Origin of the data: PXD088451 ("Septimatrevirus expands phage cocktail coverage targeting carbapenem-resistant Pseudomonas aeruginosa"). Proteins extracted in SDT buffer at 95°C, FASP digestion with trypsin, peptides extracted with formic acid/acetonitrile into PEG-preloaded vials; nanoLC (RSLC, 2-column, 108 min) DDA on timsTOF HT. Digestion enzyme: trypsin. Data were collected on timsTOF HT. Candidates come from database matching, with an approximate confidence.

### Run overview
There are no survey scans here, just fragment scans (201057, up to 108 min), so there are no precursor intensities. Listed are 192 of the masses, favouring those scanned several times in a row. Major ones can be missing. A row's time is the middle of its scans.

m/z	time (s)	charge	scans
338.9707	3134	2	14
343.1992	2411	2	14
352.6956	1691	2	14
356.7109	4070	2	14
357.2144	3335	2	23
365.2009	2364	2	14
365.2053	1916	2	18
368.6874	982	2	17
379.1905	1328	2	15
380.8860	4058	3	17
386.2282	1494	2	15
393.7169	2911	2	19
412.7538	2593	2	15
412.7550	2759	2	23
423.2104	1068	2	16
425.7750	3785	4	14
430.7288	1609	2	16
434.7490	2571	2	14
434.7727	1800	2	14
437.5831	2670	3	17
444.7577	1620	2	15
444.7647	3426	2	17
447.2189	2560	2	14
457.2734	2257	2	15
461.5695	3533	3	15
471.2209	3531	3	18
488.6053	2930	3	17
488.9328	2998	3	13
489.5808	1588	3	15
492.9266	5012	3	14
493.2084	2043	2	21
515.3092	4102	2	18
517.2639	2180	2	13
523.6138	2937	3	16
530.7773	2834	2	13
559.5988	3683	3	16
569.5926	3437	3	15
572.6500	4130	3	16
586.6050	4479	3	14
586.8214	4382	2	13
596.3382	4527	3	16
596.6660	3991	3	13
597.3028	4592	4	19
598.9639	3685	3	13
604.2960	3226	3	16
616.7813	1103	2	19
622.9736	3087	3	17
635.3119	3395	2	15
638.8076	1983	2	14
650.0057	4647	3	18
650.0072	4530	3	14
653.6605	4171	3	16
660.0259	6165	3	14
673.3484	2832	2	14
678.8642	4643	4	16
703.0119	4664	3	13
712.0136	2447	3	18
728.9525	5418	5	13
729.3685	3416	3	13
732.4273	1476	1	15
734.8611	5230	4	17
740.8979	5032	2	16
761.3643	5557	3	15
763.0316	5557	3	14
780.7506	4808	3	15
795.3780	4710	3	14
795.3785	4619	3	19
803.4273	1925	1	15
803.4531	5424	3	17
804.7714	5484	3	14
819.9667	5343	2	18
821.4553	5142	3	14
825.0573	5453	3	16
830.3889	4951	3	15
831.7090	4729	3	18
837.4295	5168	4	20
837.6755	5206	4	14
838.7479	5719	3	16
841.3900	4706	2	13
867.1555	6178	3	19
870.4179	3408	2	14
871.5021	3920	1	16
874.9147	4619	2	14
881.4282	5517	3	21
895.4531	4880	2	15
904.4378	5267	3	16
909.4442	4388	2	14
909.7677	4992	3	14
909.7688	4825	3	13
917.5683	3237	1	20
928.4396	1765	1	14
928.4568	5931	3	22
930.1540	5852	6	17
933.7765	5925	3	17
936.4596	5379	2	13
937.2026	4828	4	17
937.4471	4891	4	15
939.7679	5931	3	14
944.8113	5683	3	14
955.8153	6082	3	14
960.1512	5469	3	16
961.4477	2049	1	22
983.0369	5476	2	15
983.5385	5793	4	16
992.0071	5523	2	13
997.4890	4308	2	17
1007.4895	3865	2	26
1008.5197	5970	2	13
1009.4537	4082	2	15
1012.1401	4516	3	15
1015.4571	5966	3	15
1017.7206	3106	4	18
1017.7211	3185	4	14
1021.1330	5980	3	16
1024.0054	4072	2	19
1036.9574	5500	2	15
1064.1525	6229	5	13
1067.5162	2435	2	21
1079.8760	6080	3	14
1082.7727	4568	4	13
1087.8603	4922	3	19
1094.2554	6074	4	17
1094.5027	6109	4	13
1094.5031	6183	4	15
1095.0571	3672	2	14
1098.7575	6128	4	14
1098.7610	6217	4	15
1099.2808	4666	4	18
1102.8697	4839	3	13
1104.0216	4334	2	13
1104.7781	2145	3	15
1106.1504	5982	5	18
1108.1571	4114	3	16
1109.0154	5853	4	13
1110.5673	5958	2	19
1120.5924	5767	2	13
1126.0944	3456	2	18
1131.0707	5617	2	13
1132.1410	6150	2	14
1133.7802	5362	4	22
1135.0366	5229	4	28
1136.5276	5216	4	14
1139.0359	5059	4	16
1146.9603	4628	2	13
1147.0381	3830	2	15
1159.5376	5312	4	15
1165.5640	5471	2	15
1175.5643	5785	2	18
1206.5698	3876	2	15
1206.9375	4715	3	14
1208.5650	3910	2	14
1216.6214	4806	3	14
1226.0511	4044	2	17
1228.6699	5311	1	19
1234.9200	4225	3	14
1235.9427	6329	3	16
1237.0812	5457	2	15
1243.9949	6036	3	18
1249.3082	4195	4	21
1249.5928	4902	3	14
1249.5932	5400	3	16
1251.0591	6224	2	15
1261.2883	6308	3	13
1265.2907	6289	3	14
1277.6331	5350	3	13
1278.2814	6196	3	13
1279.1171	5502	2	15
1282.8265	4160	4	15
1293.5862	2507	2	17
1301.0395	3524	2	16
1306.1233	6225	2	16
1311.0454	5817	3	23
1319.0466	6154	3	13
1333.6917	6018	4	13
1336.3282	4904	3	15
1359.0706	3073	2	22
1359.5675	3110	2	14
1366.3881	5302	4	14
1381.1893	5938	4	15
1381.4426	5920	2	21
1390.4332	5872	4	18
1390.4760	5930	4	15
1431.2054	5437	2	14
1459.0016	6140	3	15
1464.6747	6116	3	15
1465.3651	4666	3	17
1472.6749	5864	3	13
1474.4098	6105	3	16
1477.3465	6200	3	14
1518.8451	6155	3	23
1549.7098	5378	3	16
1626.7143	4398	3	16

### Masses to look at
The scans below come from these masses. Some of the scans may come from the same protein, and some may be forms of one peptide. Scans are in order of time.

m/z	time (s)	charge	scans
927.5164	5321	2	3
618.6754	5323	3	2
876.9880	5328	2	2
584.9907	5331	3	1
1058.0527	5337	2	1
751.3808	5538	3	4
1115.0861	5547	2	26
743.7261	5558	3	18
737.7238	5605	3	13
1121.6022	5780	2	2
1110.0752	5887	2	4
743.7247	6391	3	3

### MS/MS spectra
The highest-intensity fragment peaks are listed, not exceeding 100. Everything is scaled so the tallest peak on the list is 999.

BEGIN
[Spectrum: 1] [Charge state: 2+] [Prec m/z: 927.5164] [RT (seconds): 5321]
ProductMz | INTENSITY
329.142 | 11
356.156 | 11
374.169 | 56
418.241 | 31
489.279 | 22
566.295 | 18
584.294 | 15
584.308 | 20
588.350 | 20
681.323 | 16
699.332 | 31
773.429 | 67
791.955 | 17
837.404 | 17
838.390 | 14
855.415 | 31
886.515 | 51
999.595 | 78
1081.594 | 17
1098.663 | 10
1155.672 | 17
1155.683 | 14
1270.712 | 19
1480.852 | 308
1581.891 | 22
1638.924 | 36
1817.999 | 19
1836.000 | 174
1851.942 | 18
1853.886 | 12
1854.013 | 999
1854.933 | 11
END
What each peak is: 418.241 (y4), 489.279 (y5), 588.350 (y6), 773.429 (y8), 886.515 (y9), 999.595 (y10), 1098.663 (y11), 1155.683 (y12), 1270.712 (y13), 1480.852 (y15), 1581.891 (y16), 1638.924 (y17), 374.169 (b4), 584.308 (b6), 699.332 (b7), 855.415 (b9), 1081.594 (b11), 356.156 (b4-H2O), 566.295 (b6-H2O), 681.323 (b7-H2O), 837.404 (b9-H2O), 838.390 (b9-NH3), 1854.013 (parent)
Putative peptide: TNGTPIDGVLINAVASVGR 0.99

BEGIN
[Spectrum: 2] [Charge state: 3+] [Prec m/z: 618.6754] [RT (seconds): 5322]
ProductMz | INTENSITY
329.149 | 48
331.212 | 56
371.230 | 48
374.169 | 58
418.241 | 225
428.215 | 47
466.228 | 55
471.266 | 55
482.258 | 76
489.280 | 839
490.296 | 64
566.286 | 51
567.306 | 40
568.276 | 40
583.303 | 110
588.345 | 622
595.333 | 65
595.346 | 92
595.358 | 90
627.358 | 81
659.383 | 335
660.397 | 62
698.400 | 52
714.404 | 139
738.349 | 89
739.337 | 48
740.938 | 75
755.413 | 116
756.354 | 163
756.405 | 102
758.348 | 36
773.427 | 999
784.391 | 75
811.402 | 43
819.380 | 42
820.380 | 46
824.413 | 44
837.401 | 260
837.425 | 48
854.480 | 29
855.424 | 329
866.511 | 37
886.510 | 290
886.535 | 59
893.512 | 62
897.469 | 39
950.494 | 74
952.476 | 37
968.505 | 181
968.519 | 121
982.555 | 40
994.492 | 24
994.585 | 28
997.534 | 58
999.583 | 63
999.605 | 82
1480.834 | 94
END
Same neutral mass as scan 1, at another charge and at about the same time. Shared peaks include scan 1's b9, y4, y5, y6, y8, y9, y10 and y15.
What each peak is: 331.212 (y3), 418.241 (y4), 489.280 (y5), 588.345 (y6), 659.383 (y7), 773.427 (y8), 886.510 (y9), 999.605 (y10), 1480.834 (y15), 740.938 (y15^2), 374.169 (b4), 756.354 (b8), 855.424 (b9), 968.505 (b10), 471.266 (y5-H2O), 755.413 (y8-H2O), 756.405 (y8-NH3), 982.555 (y10-NH3), 566.286 (b6-H2O), 738.349 (b8-H2O), 739.337 (b8-NH3), 837.401 (b9-H2O), 950.494 (b10-H2O), 482.258 (internal PIDGV), 595.346 (internal PIDGVL)
Putative peptide: TNGTPIDGVLINAVASVGR 0.99

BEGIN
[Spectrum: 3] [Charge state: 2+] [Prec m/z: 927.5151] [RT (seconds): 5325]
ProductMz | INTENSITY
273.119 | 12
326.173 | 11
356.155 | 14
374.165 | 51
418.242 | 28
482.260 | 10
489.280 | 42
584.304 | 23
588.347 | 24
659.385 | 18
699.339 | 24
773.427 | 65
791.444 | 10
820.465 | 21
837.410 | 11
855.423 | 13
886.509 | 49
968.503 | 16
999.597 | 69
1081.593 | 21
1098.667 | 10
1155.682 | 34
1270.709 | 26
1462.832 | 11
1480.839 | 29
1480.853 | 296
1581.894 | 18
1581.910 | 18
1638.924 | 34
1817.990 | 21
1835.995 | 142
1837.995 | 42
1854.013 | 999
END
Same precursor as scan 1 and at about the same time. The peaks in common include that scan's y9, y10, y11, y12, y13, y15, y16 and y17.
What each peak is: 418.242 (y4), 489.280 (y5), 588.347 (y6), 659.385 (y7), 773.427 (y8), 886.509 (y9), 999.597 (y10), 1098.667 (y11), 1155.682 (y12), 1270.709 (y13), 1480.853 (y15), 1581.894 (y16), 791.444 (y16^2), 1638.924 (y17), 273.119 (b3), 374.165 (b4), 584.304 (b6), 699.339 (b7), 855.423 (b9), 968.503 (b10), 1081.593 (b11), 1462.832 (y15-H2O), 356.155 (b4-H2O), 837.410 (b9-H2O), 1854.013 (parent), 326.173 (internal PID), 482.260 (internal PIDGV)
Putative peptide: TNGTPIDGVLINAVASVGR 0.99

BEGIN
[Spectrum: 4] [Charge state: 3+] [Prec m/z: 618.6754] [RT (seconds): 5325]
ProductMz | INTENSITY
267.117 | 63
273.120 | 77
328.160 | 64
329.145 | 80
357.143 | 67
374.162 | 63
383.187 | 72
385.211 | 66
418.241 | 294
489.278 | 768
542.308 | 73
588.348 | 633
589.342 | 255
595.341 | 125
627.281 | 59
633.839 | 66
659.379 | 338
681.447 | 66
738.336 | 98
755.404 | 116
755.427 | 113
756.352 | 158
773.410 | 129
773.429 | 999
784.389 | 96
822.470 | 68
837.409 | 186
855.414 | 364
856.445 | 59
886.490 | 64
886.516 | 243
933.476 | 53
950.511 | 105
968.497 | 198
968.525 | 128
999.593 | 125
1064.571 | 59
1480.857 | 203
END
The same precursor as scan 2 and at about the same time. Shared peaks include scan 2's y4, y5, y6, y7, y8, y9, y10 and y15.
What each peak is: 418.241 (y4), 489.278 (y5), 588.348 (y6), 659.379 (y7), 773.429 (y8), 886.516 (y9), 999.593 (y10), 1480.857 (y15), 273.120 (b3), 374.162 (b4), 756.352 (b8), 855.414 (b9), 968.497 (b10), 755.427 (y8-H2O), 357.143 (b4-NH3), 738.336 (b8-H2O), 837.409 (b9-H2O), 950.511 (b10-H2O), 1064.571 (b11-NH3), 385.211 (internal IDGV), 595.341 (internal PIDGVL)
Putative peptide: TNGTPIDGVLINAVASVGR 0.99

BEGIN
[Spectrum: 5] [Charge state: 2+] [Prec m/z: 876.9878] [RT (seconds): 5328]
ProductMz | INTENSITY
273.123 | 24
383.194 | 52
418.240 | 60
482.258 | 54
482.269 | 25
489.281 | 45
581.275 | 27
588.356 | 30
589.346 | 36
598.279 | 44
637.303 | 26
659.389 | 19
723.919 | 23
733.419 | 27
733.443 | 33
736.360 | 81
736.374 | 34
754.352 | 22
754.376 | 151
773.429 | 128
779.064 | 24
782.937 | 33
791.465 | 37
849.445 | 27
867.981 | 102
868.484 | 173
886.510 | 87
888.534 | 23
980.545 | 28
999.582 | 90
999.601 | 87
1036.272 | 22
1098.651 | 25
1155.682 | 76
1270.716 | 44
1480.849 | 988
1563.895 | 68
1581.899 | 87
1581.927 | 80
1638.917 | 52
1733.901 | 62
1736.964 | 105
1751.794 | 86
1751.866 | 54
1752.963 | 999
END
Relative to scan 2, this peptide measures about 101.04 Da lighter. Recurring here: that scan's y4, y5, y6, y7, y8, y9, y10 and y15. Shifted by that mass: scan 2's b4 to 273.123 (b3 here), b9 to 754.376 (b8 here).
What each peak is: 418.240 (y4), 489.281 (y5), 588.356 (y6), 659.389 (y7), 773.429 (y8), 886.510 (y9), 999.601 (y10), 1098.651 (y11), 1155.682 (y12), 1270.716 (y13), 1480.849 (y15), 1581.899 (y16), 791.465 (y16^2), 1638.917 (y17), 273.123 (b3), 598.279 (b6), 754.376 (b8), 980.545 (b10), 1563.895 (y16-H2O), 782.937 (y16-NH3^2), 637.303 (b7-H2O), 736.360 (b8-H2O), 849.445 (b9-H2O), 867.981 (parent-H2O^2), 868.484 (parent-NH3^2), 1752.963 (parent), 383.194 (internal PIDG)
Putative peptide: NGTPIDGVLINAVASVGR 0.99

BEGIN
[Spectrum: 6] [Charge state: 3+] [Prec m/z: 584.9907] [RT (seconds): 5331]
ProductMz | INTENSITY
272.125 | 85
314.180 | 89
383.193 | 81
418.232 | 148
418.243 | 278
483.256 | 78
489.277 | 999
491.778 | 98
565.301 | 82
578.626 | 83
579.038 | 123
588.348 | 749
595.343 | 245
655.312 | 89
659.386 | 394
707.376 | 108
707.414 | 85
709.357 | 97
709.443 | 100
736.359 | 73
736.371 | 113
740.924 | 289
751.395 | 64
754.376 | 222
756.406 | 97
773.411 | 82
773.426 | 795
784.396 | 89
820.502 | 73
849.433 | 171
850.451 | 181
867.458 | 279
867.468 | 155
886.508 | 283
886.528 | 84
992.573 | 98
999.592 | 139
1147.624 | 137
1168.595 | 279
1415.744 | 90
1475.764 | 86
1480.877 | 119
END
The same neutral mass as scan 5, in a different charge state and at about the same time. Shared peaks include that scan's y4, y5, y6, y7, y8, y9, y10 and y15.
What each peak is: 418.243 (y4), 489.277 (y5), 588.348 (y6), 659.386 (y7), 773.426 (y8), 886.508 (y9), 999.592 (y10), 1480.877 (y15), 740.924 (y15^2), 483.256 (b5), 655.312 (b7), 754.376 (b8), 867.458 (b9), 314.180 (y3-NH3), 756.406 (y8-NH3), 491.778 (y10-NH3^2), 736.359 (b8-H2O), 849.433 (b9-H2O), 1147.624 (b12-H2O), 272.125 (internal DGV), 383.193 (internal PIDG), 595.343 (internal PIDGVL)
Putative peptide: NGTPIDGVLINAVASVGR 0.99

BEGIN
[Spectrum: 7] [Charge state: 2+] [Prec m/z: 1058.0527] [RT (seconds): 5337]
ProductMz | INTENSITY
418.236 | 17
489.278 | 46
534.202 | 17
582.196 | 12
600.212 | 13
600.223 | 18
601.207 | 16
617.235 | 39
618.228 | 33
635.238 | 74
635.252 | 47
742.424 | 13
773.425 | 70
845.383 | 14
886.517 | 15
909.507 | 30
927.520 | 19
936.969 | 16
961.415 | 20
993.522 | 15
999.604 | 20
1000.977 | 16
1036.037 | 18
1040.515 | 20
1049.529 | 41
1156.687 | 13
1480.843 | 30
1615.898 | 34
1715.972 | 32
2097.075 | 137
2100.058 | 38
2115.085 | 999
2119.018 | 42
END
Against scan 1, this peptide measures about 261.07 Da heavier. Recurring here: that scan's y4, y5, y8, y9, y10 and y15. Shifted by that mass: that scan's b4 to 635.252 (b6 here), b6 to 845.383 (b8 here).
What each peak is: 418.236 (y4), 489.278 (y5), 773.425 (y8), 886.517 (y9), 999.604 (y10), 1480.843 (y15), 927.520 (y19^2), 534.202 (b5), 635.252 (b6), 845.383 (b8), 617.235 (b6-H2O), 618.228 (b6-NH3), 1049.529 (parent-NH3^2), 2115.085 (parent)
Putative peptide: TC[+57.0215]TNGTPIDGVLINAVASVGR 0.90

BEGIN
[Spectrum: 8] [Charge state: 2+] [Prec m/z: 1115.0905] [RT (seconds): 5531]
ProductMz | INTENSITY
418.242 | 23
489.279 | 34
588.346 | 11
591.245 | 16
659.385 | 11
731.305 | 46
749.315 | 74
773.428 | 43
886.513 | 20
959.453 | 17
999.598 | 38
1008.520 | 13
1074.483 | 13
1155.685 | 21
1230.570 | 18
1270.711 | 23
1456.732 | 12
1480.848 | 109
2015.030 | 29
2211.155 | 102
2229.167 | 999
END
Relative to scan 7, this peptide measures about 114.08 Da heavier. Shared peaks include that scan's y4, y5, y8, y9, y10 and y15. Shifted by that mass: scan 7's b6 to 749.315 (b7 here), b8 to 959.453 (b9 here).
What each peak is: 418.242 (y4), 489.279 (y5), 588.346 (y6), 659.385 (y7), 773.428 (y8), 886.513 (y9), 999.598 (y10), 1155.685 (y12), 1270.711 (y13), 1480.848 (y15), 2015.030 (y20), 591.245 (b5), 749.315 (b7), 959.453 (b9), 1074.483 (b10), 1230.570 (b12), 1456.732 (b14), 731.305 (b7-H2O), 2229.167 (parent)
Putative peptide: ITC[+57.0215]TN[+0.9840]GTPIDGVLINAVASVGR 0.95

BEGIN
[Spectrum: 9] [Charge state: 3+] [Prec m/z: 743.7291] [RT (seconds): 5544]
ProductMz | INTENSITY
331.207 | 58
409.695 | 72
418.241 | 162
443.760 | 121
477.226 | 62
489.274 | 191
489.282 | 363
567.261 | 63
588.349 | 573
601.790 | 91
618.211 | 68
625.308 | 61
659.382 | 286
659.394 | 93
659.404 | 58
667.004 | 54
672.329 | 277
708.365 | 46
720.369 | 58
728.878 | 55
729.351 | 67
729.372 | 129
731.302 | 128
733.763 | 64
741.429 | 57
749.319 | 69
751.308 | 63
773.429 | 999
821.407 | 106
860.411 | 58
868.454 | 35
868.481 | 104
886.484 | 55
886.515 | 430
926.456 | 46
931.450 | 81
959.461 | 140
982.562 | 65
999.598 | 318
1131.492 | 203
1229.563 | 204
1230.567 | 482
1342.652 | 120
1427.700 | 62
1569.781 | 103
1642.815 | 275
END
The same neutral mass as scan 8, at another charge and at about the same time. The peaks in common include scan 8's b12, y4, y5, y6, y7, y8, y9 and y10.
What each peak is: 331.207 (y3), 418.241 (y4), 489.274 (y5), 588.349 (y6), 659.382 (y7), 773.429 (y8), 886.515 (y9), 443.760 (y9^2), 999.598 (y10), 749.319 (b7), 959.461 (b9), 1131.492 (b11), 1230.567 (b12), 982.562 (y10-NH3), 868.481 (y18-H2O^2), 731.302 (b7-H2O)
Putative peptide: ITC[+57.0215]TN[+0.9840]GTPIDGVLINAVASVGR 0.90

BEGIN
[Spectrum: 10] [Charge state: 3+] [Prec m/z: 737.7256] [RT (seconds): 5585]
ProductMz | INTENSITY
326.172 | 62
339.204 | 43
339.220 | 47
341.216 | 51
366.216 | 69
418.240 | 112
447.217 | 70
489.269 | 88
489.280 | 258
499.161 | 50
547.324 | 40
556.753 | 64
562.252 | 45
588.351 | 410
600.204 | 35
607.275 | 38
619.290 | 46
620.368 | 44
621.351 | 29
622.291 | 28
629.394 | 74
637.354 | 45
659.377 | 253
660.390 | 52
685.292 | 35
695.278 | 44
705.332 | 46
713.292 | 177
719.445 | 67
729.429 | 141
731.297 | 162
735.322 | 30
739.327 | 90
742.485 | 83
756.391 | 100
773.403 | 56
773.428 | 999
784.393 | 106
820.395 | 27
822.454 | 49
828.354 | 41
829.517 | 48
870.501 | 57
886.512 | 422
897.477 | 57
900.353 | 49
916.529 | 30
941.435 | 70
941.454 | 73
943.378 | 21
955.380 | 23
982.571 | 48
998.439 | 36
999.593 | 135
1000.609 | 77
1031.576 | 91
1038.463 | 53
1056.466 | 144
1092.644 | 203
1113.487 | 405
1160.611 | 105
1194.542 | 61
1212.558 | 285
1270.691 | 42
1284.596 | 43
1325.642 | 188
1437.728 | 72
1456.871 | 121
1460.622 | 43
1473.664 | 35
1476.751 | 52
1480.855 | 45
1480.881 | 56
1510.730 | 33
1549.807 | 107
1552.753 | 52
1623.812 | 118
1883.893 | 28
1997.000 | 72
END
Relative to scan 9, this peptide measures about 18.01 Da lighter. Recurring here: that scan's y4, y5, y6, y7, y8, y9 and y10. Moved by the same mass: scan 9's b7 to 731.297, b9 to 941.435, b11 to 1113.487, b12 to 1212.558.
What each peak is: 418.240 (y4), 489.280 (y5), 588.351 (y6), 659.377 (y7), 773.428 (y8), 886.512 (y9), 999.593 (y10), 1270.691 (y13), 1480.855 (y15), 1997.000 (y20), 731.297 (b7), 828.354 (b8), 941.435 (b9), 1056.466 (b10), 1113.487 (b11), 1212.558 (b12), 1325.642 (b13), 1552.753 (b15), 1623.812 (b16), 756.391 (y8-NH3), 982.571 (y10-NH3), 713.292 (b7-H2O), 1038.463 (b10-H2O), 1194.542 (b12-H2O), 326.172 (internal PID), 341.216 (internal LIN)
Putative peptide: ITC[+57.0215]TN[-17.0265]GTPIDGVLINAVASVGR 0.70

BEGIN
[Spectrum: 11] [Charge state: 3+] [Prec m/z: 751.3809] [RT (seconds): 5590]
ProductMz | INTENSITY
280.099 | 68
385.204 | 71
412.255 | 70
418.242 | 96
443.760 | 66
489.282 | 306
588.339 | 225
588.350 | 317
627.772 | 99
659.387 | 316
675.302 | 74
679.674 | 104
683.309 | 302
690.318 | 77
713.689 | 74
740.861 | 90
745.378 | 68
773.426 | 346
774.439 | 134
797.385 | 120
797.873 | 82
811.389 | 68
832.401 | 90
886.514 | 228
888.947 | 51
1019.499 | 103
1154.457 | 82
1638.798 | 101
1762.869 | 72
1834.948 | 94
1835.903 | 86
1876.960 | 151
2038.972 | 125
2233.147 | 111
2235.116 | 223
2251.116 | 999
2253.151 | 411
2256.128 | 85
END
What each peak is: 418.242 (y4), 489.282 (y5), 588.350 (y6), 659.387 (y7), 773.426 (y8), 886.514 (y9), 443.760 (y9^2), 888.947 (y18^2), 1019.499 (y20^2), 713.689 (y21^3), 1154.457 (b11), 745.378 (parent-H2O^3), 412.255 (internal LINA)
Putative peptide: ITC[+57.0215]TNGTPIDGVLINAVASVGR + an aluminium ion in place of three protons (+23.958 Da) (site open) 0.40

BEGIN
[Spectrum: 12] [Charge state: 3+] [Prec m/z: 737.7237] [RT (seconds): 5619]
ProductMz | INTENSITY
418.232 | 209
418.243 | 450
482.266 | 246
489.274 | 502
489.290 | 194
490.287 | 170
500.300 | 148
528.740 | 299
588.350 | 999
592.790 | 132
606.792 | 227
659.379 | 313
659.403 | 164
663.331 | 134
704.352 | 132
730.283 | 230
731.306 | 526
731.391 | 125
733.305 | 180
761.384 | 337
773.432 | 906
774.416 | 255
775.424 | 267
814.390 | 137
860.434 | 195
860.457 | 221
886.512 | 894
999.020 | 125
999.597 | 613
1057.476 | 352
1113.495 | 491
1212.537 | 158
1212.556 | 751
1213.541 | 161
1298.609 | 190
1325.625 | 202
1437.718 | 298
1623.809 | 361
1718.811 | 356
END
What each peak is: 418.243 (y4), 489.274 (y5), 588.350 (y6), 659.379 (y7), 773.432 (y8), 886.512 (y9), 999.597 (y10), 500.300 (y10^2), 999.020 (y20^2), 731.306 (b7), 1113.495 (b11), 1212.556 (b12), 1325.625 (b13), 1623.809 (b16)
Putative peptide: ITC[+57.0215]TN[-17.0265]GTPIDGVLINAVASVGR 0.35

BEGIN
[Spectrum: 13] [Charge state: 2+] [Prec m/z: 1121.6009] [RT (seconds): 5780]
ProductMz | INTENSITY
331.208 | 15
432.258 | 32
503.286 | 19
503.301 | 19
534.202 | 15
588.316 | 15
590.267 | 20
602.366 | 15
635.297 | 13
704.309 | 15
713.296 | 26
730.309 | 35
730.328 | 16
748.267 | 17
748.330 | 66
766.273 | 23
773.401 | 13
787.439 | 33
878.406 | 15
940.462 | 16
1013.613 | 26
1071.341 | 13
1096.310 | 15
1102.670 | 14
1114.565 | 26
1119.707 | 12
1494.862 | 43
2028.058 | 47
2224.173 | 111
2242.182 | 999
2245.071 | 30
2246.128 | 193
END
What each peak is: 432.258 (y4), 503.301 (y5), 602.366 (y6), 787.439 (y8), 1013.613 (y10), 1494.862 (y15), 2028.058 (y20), 590.267 (b5), 748.330 (b7), 730.328 (b7-H2O), 940.462 (b9-H2O), 2242.182 (parent)
Putative peptide: ITC[+57.0215]TNGTPIDGVLINAVASVGR[+14.0157] 0.35

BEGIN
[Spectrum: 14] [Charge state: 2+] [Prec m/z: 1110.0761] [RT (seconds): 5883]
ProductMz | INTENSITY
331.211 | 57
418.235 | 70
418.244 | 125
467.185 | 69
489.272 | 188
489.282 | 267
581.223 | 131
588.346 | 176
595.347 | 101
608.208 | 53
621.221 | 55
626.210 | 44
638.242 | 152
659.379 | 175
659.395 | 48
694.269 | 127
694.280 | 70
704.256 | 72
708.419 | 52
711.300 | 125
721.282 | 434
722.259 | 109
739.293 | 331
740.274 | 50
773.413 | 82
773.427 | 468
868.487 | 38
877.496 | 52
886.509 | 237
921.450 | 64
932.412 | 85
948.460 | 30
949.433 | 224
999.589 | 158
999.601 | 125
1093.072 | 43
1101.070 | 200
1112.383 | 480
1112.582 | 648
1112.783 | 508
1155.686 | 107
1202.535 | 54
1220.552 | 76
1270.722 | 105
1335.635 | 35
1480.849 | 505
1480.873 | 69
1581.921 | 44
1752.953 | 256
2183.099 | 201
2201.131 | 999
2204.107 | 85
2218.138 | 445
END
Relative to scan 9, this peptide measures about 10.03 Da lighter. The peaks in common include that scan's y3, y4, y5, y6, y7, y8, y9 and y10. Shifted by that mass: that scan's b7 to 739.293, b9 to 949.433, b12 to 1220.552.
What each peak is: 331.211 (y3), 418.244 (y4), 489.282 (y5), 588.346 (y6), 659.379 (y7), 773.427 (y8), 886.509 (y9), 999.589 (y10), 1155.686 (y12), 1270.722 (y13), 1480.849 (y15), 1581.921 (y16), 1752.953 (y18), 467.185 (b4), 581.223 (b5), 638.242 (b6), 739.293 (b7), 949.433 (b9), 1220.552 (b12), 868.487 (y9-H2O), 621.221 (b6-NH3), 721.282 (b7-H2O), 722.259 (b7-NH3), 932.412 (b9-NH3), 1202.535 (b12-H2O), 711.300 (a7), 1101.070 (parent-H2O^2), 595.347 (internal PIDGVL)
Putative peptide: ITC[+47.9847]TNGTPIDGVLINAVASVGR 0.85

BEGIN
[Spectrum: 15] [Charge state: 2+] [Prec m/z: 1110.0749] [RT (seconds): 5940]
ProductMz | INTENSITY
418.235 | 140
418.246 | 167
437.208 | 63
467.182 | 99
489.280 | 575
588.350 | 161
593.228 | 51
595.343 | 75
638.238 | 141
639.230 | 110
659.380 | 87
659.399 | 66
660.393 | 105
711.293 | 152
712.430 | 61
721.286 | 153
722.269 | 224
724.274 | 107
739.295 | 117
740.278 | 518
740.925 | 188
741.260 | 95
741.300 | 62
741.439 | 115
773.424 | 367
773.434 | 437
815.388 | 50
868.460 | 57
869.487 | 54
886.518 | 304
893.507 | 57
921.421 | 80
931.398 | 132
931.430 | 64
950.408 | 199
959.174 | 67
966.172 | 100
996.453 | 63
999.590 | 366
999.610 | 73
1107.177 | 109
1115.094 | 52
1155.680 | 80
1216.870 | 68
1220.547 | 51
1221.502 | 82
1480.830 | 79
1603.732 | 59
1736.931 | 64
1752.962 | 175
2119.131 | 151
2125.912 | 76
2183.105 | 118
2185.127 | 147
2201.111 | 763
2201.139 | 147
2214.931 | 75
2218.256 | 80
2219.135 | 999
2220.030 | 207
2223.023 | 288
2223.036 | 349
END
The same precursor as scan 14. Shared peaks include that scan's y6, y7, y8, y9, y10, y12, y15 and y18.
What each peak is: 418.246 (y4), 489.280 (y5), 588.350 (y6), 659.380 (y7), 773.424 (y8), 886.518 (y9), 999.590 (y10), 1155.680 (y12), 1480.830 (y15), 740.925 (y15^2), 1752.962 (y18), 467.182 (b4), 638.238 (b6), 739.295 (b7), 1220.547 (b12), 869.487 (y9-NH3), 868.460 (y18-NH3^2), 721.286 (b7-H2O), 722.269 (b7-NH3), 931.430 (b9-H2O), 711.293 (a7), 2219.135 (parent), 595.343 (internal PIDGVL)
Putative peptide: ITC[+47.9847]TNGTPIDGVLINAVASVGR 0.85

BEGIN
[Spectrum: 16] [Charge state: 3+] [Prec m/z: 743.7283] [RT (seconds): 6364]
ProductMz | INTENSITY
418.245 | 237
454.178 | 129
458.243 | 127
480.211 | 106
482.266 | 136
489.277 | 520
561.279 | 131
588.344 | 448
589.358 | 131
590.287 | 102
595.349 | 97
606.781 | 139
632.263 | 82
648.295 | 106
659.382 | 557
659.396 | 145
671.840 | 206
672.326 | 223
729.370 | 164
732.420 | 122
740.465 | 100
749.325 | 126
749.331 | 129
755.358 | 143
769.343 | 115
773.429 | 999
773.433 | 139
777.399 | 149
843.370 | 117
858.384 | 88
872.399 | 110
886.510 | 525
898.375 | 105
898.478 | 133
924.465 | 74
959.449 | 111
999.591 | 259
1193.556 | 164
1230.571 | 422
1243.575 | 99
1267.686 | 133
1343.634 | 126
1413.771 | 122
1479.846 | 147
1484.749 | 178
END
Same precursor as scan 9, but 14 min later. Recurring here: that scan's b12, y4, y5, y6, y7, y8, y9 and y10.
What each peak is: 418.245 (y4), 489.277 (y5), 588.344 (y6), 659.382 (y7), 773.429 (y8), 886.510 (y9), 999.591 (y10), 749.325 (b7), 959.449 (b9), 1230.571 (b12), 1343.634 (b13), 732.420 (y15-NH3^2)
Putative peptide: ITC[+57.0215]TN[+0.9840]GTPIDGVLINAVASVGR 0.80

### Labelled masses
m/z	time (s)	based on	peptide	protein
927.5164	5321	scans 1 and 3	TNGTPIDGVLINAVASVGR	Tail fiber protein (A0A6M4B9N9)
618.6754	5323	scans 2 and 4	TNGTPIDGVLINAVASVGR	Tail fiber protein (A0A6M4B9N9)
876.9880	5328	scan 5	NGTPIDGVLINAVASVGR	Tail fiber protein (A0A6M4B9N9)
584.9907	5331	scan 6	NGTPIDGVLINAVASVGR	Tail fiber protein (A0A6M4B9N9)
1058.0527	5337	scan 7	TC[+57.0215]TNGTPIDGVLINAVASVGR	Tail fiber protein (A0A6M4B9N9)
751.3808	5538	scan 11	ITC[+57.0215]TNGTPIDGVLINAVASVGR with an aluminium ion in place of three protons (+23.958 Da); the site is not settled (only a guess)	Tail fiber protein (A0A6M4B9N9), if the peptide is right
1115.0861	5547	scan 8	ITC[+57.0215]TN[+0.9840]GTPIDGVLINAVASVGR	Tail fiber protein (A0A6M4B9N9)
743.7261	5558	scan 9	ITC[+57.0215]TN[+0.9840]GTPIDGVLINAVASVGR	Tail fiber protein (A0A6M4B9N9)
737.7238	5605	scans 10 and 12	ITC[+57.0215]TN[-17.0265]GTPIDGVLINAVASVGR (uncertain)	Tail fiber protein (A0A6M4B9N9), if the peptide is right
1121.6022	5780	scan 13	ITC[+57.0215]TNGTPIDGVLINAVASVGR[+14.0157] (only a guess)	Tail fiber protein (A0A6M4B9N9), if the peptide is right
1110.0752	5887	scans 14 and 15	ITC[+47.9847]TNGTPIDGVLINAVASVGR	Tail fiber protein (A0A6M4B9N9)
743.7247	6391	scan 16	ITC[+57.0215]TN[+0.9840]GTPIDGVLINAVASVGR (uncertain)	Tail fiber protein (A0A6M4B9N9), if the peptide is right

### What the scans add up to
- Scans 1, 2, 3, 4, 5, 6, 7, 8, 9, 14 and 15: 4 peptides of Tail fiber protein (A0A6M4B9N9, Pseudomonas phage Epa15). These scans cover residues 110-131 of its 150 residues. Scans 10, 11, 12, 13 and 16 may belong here too.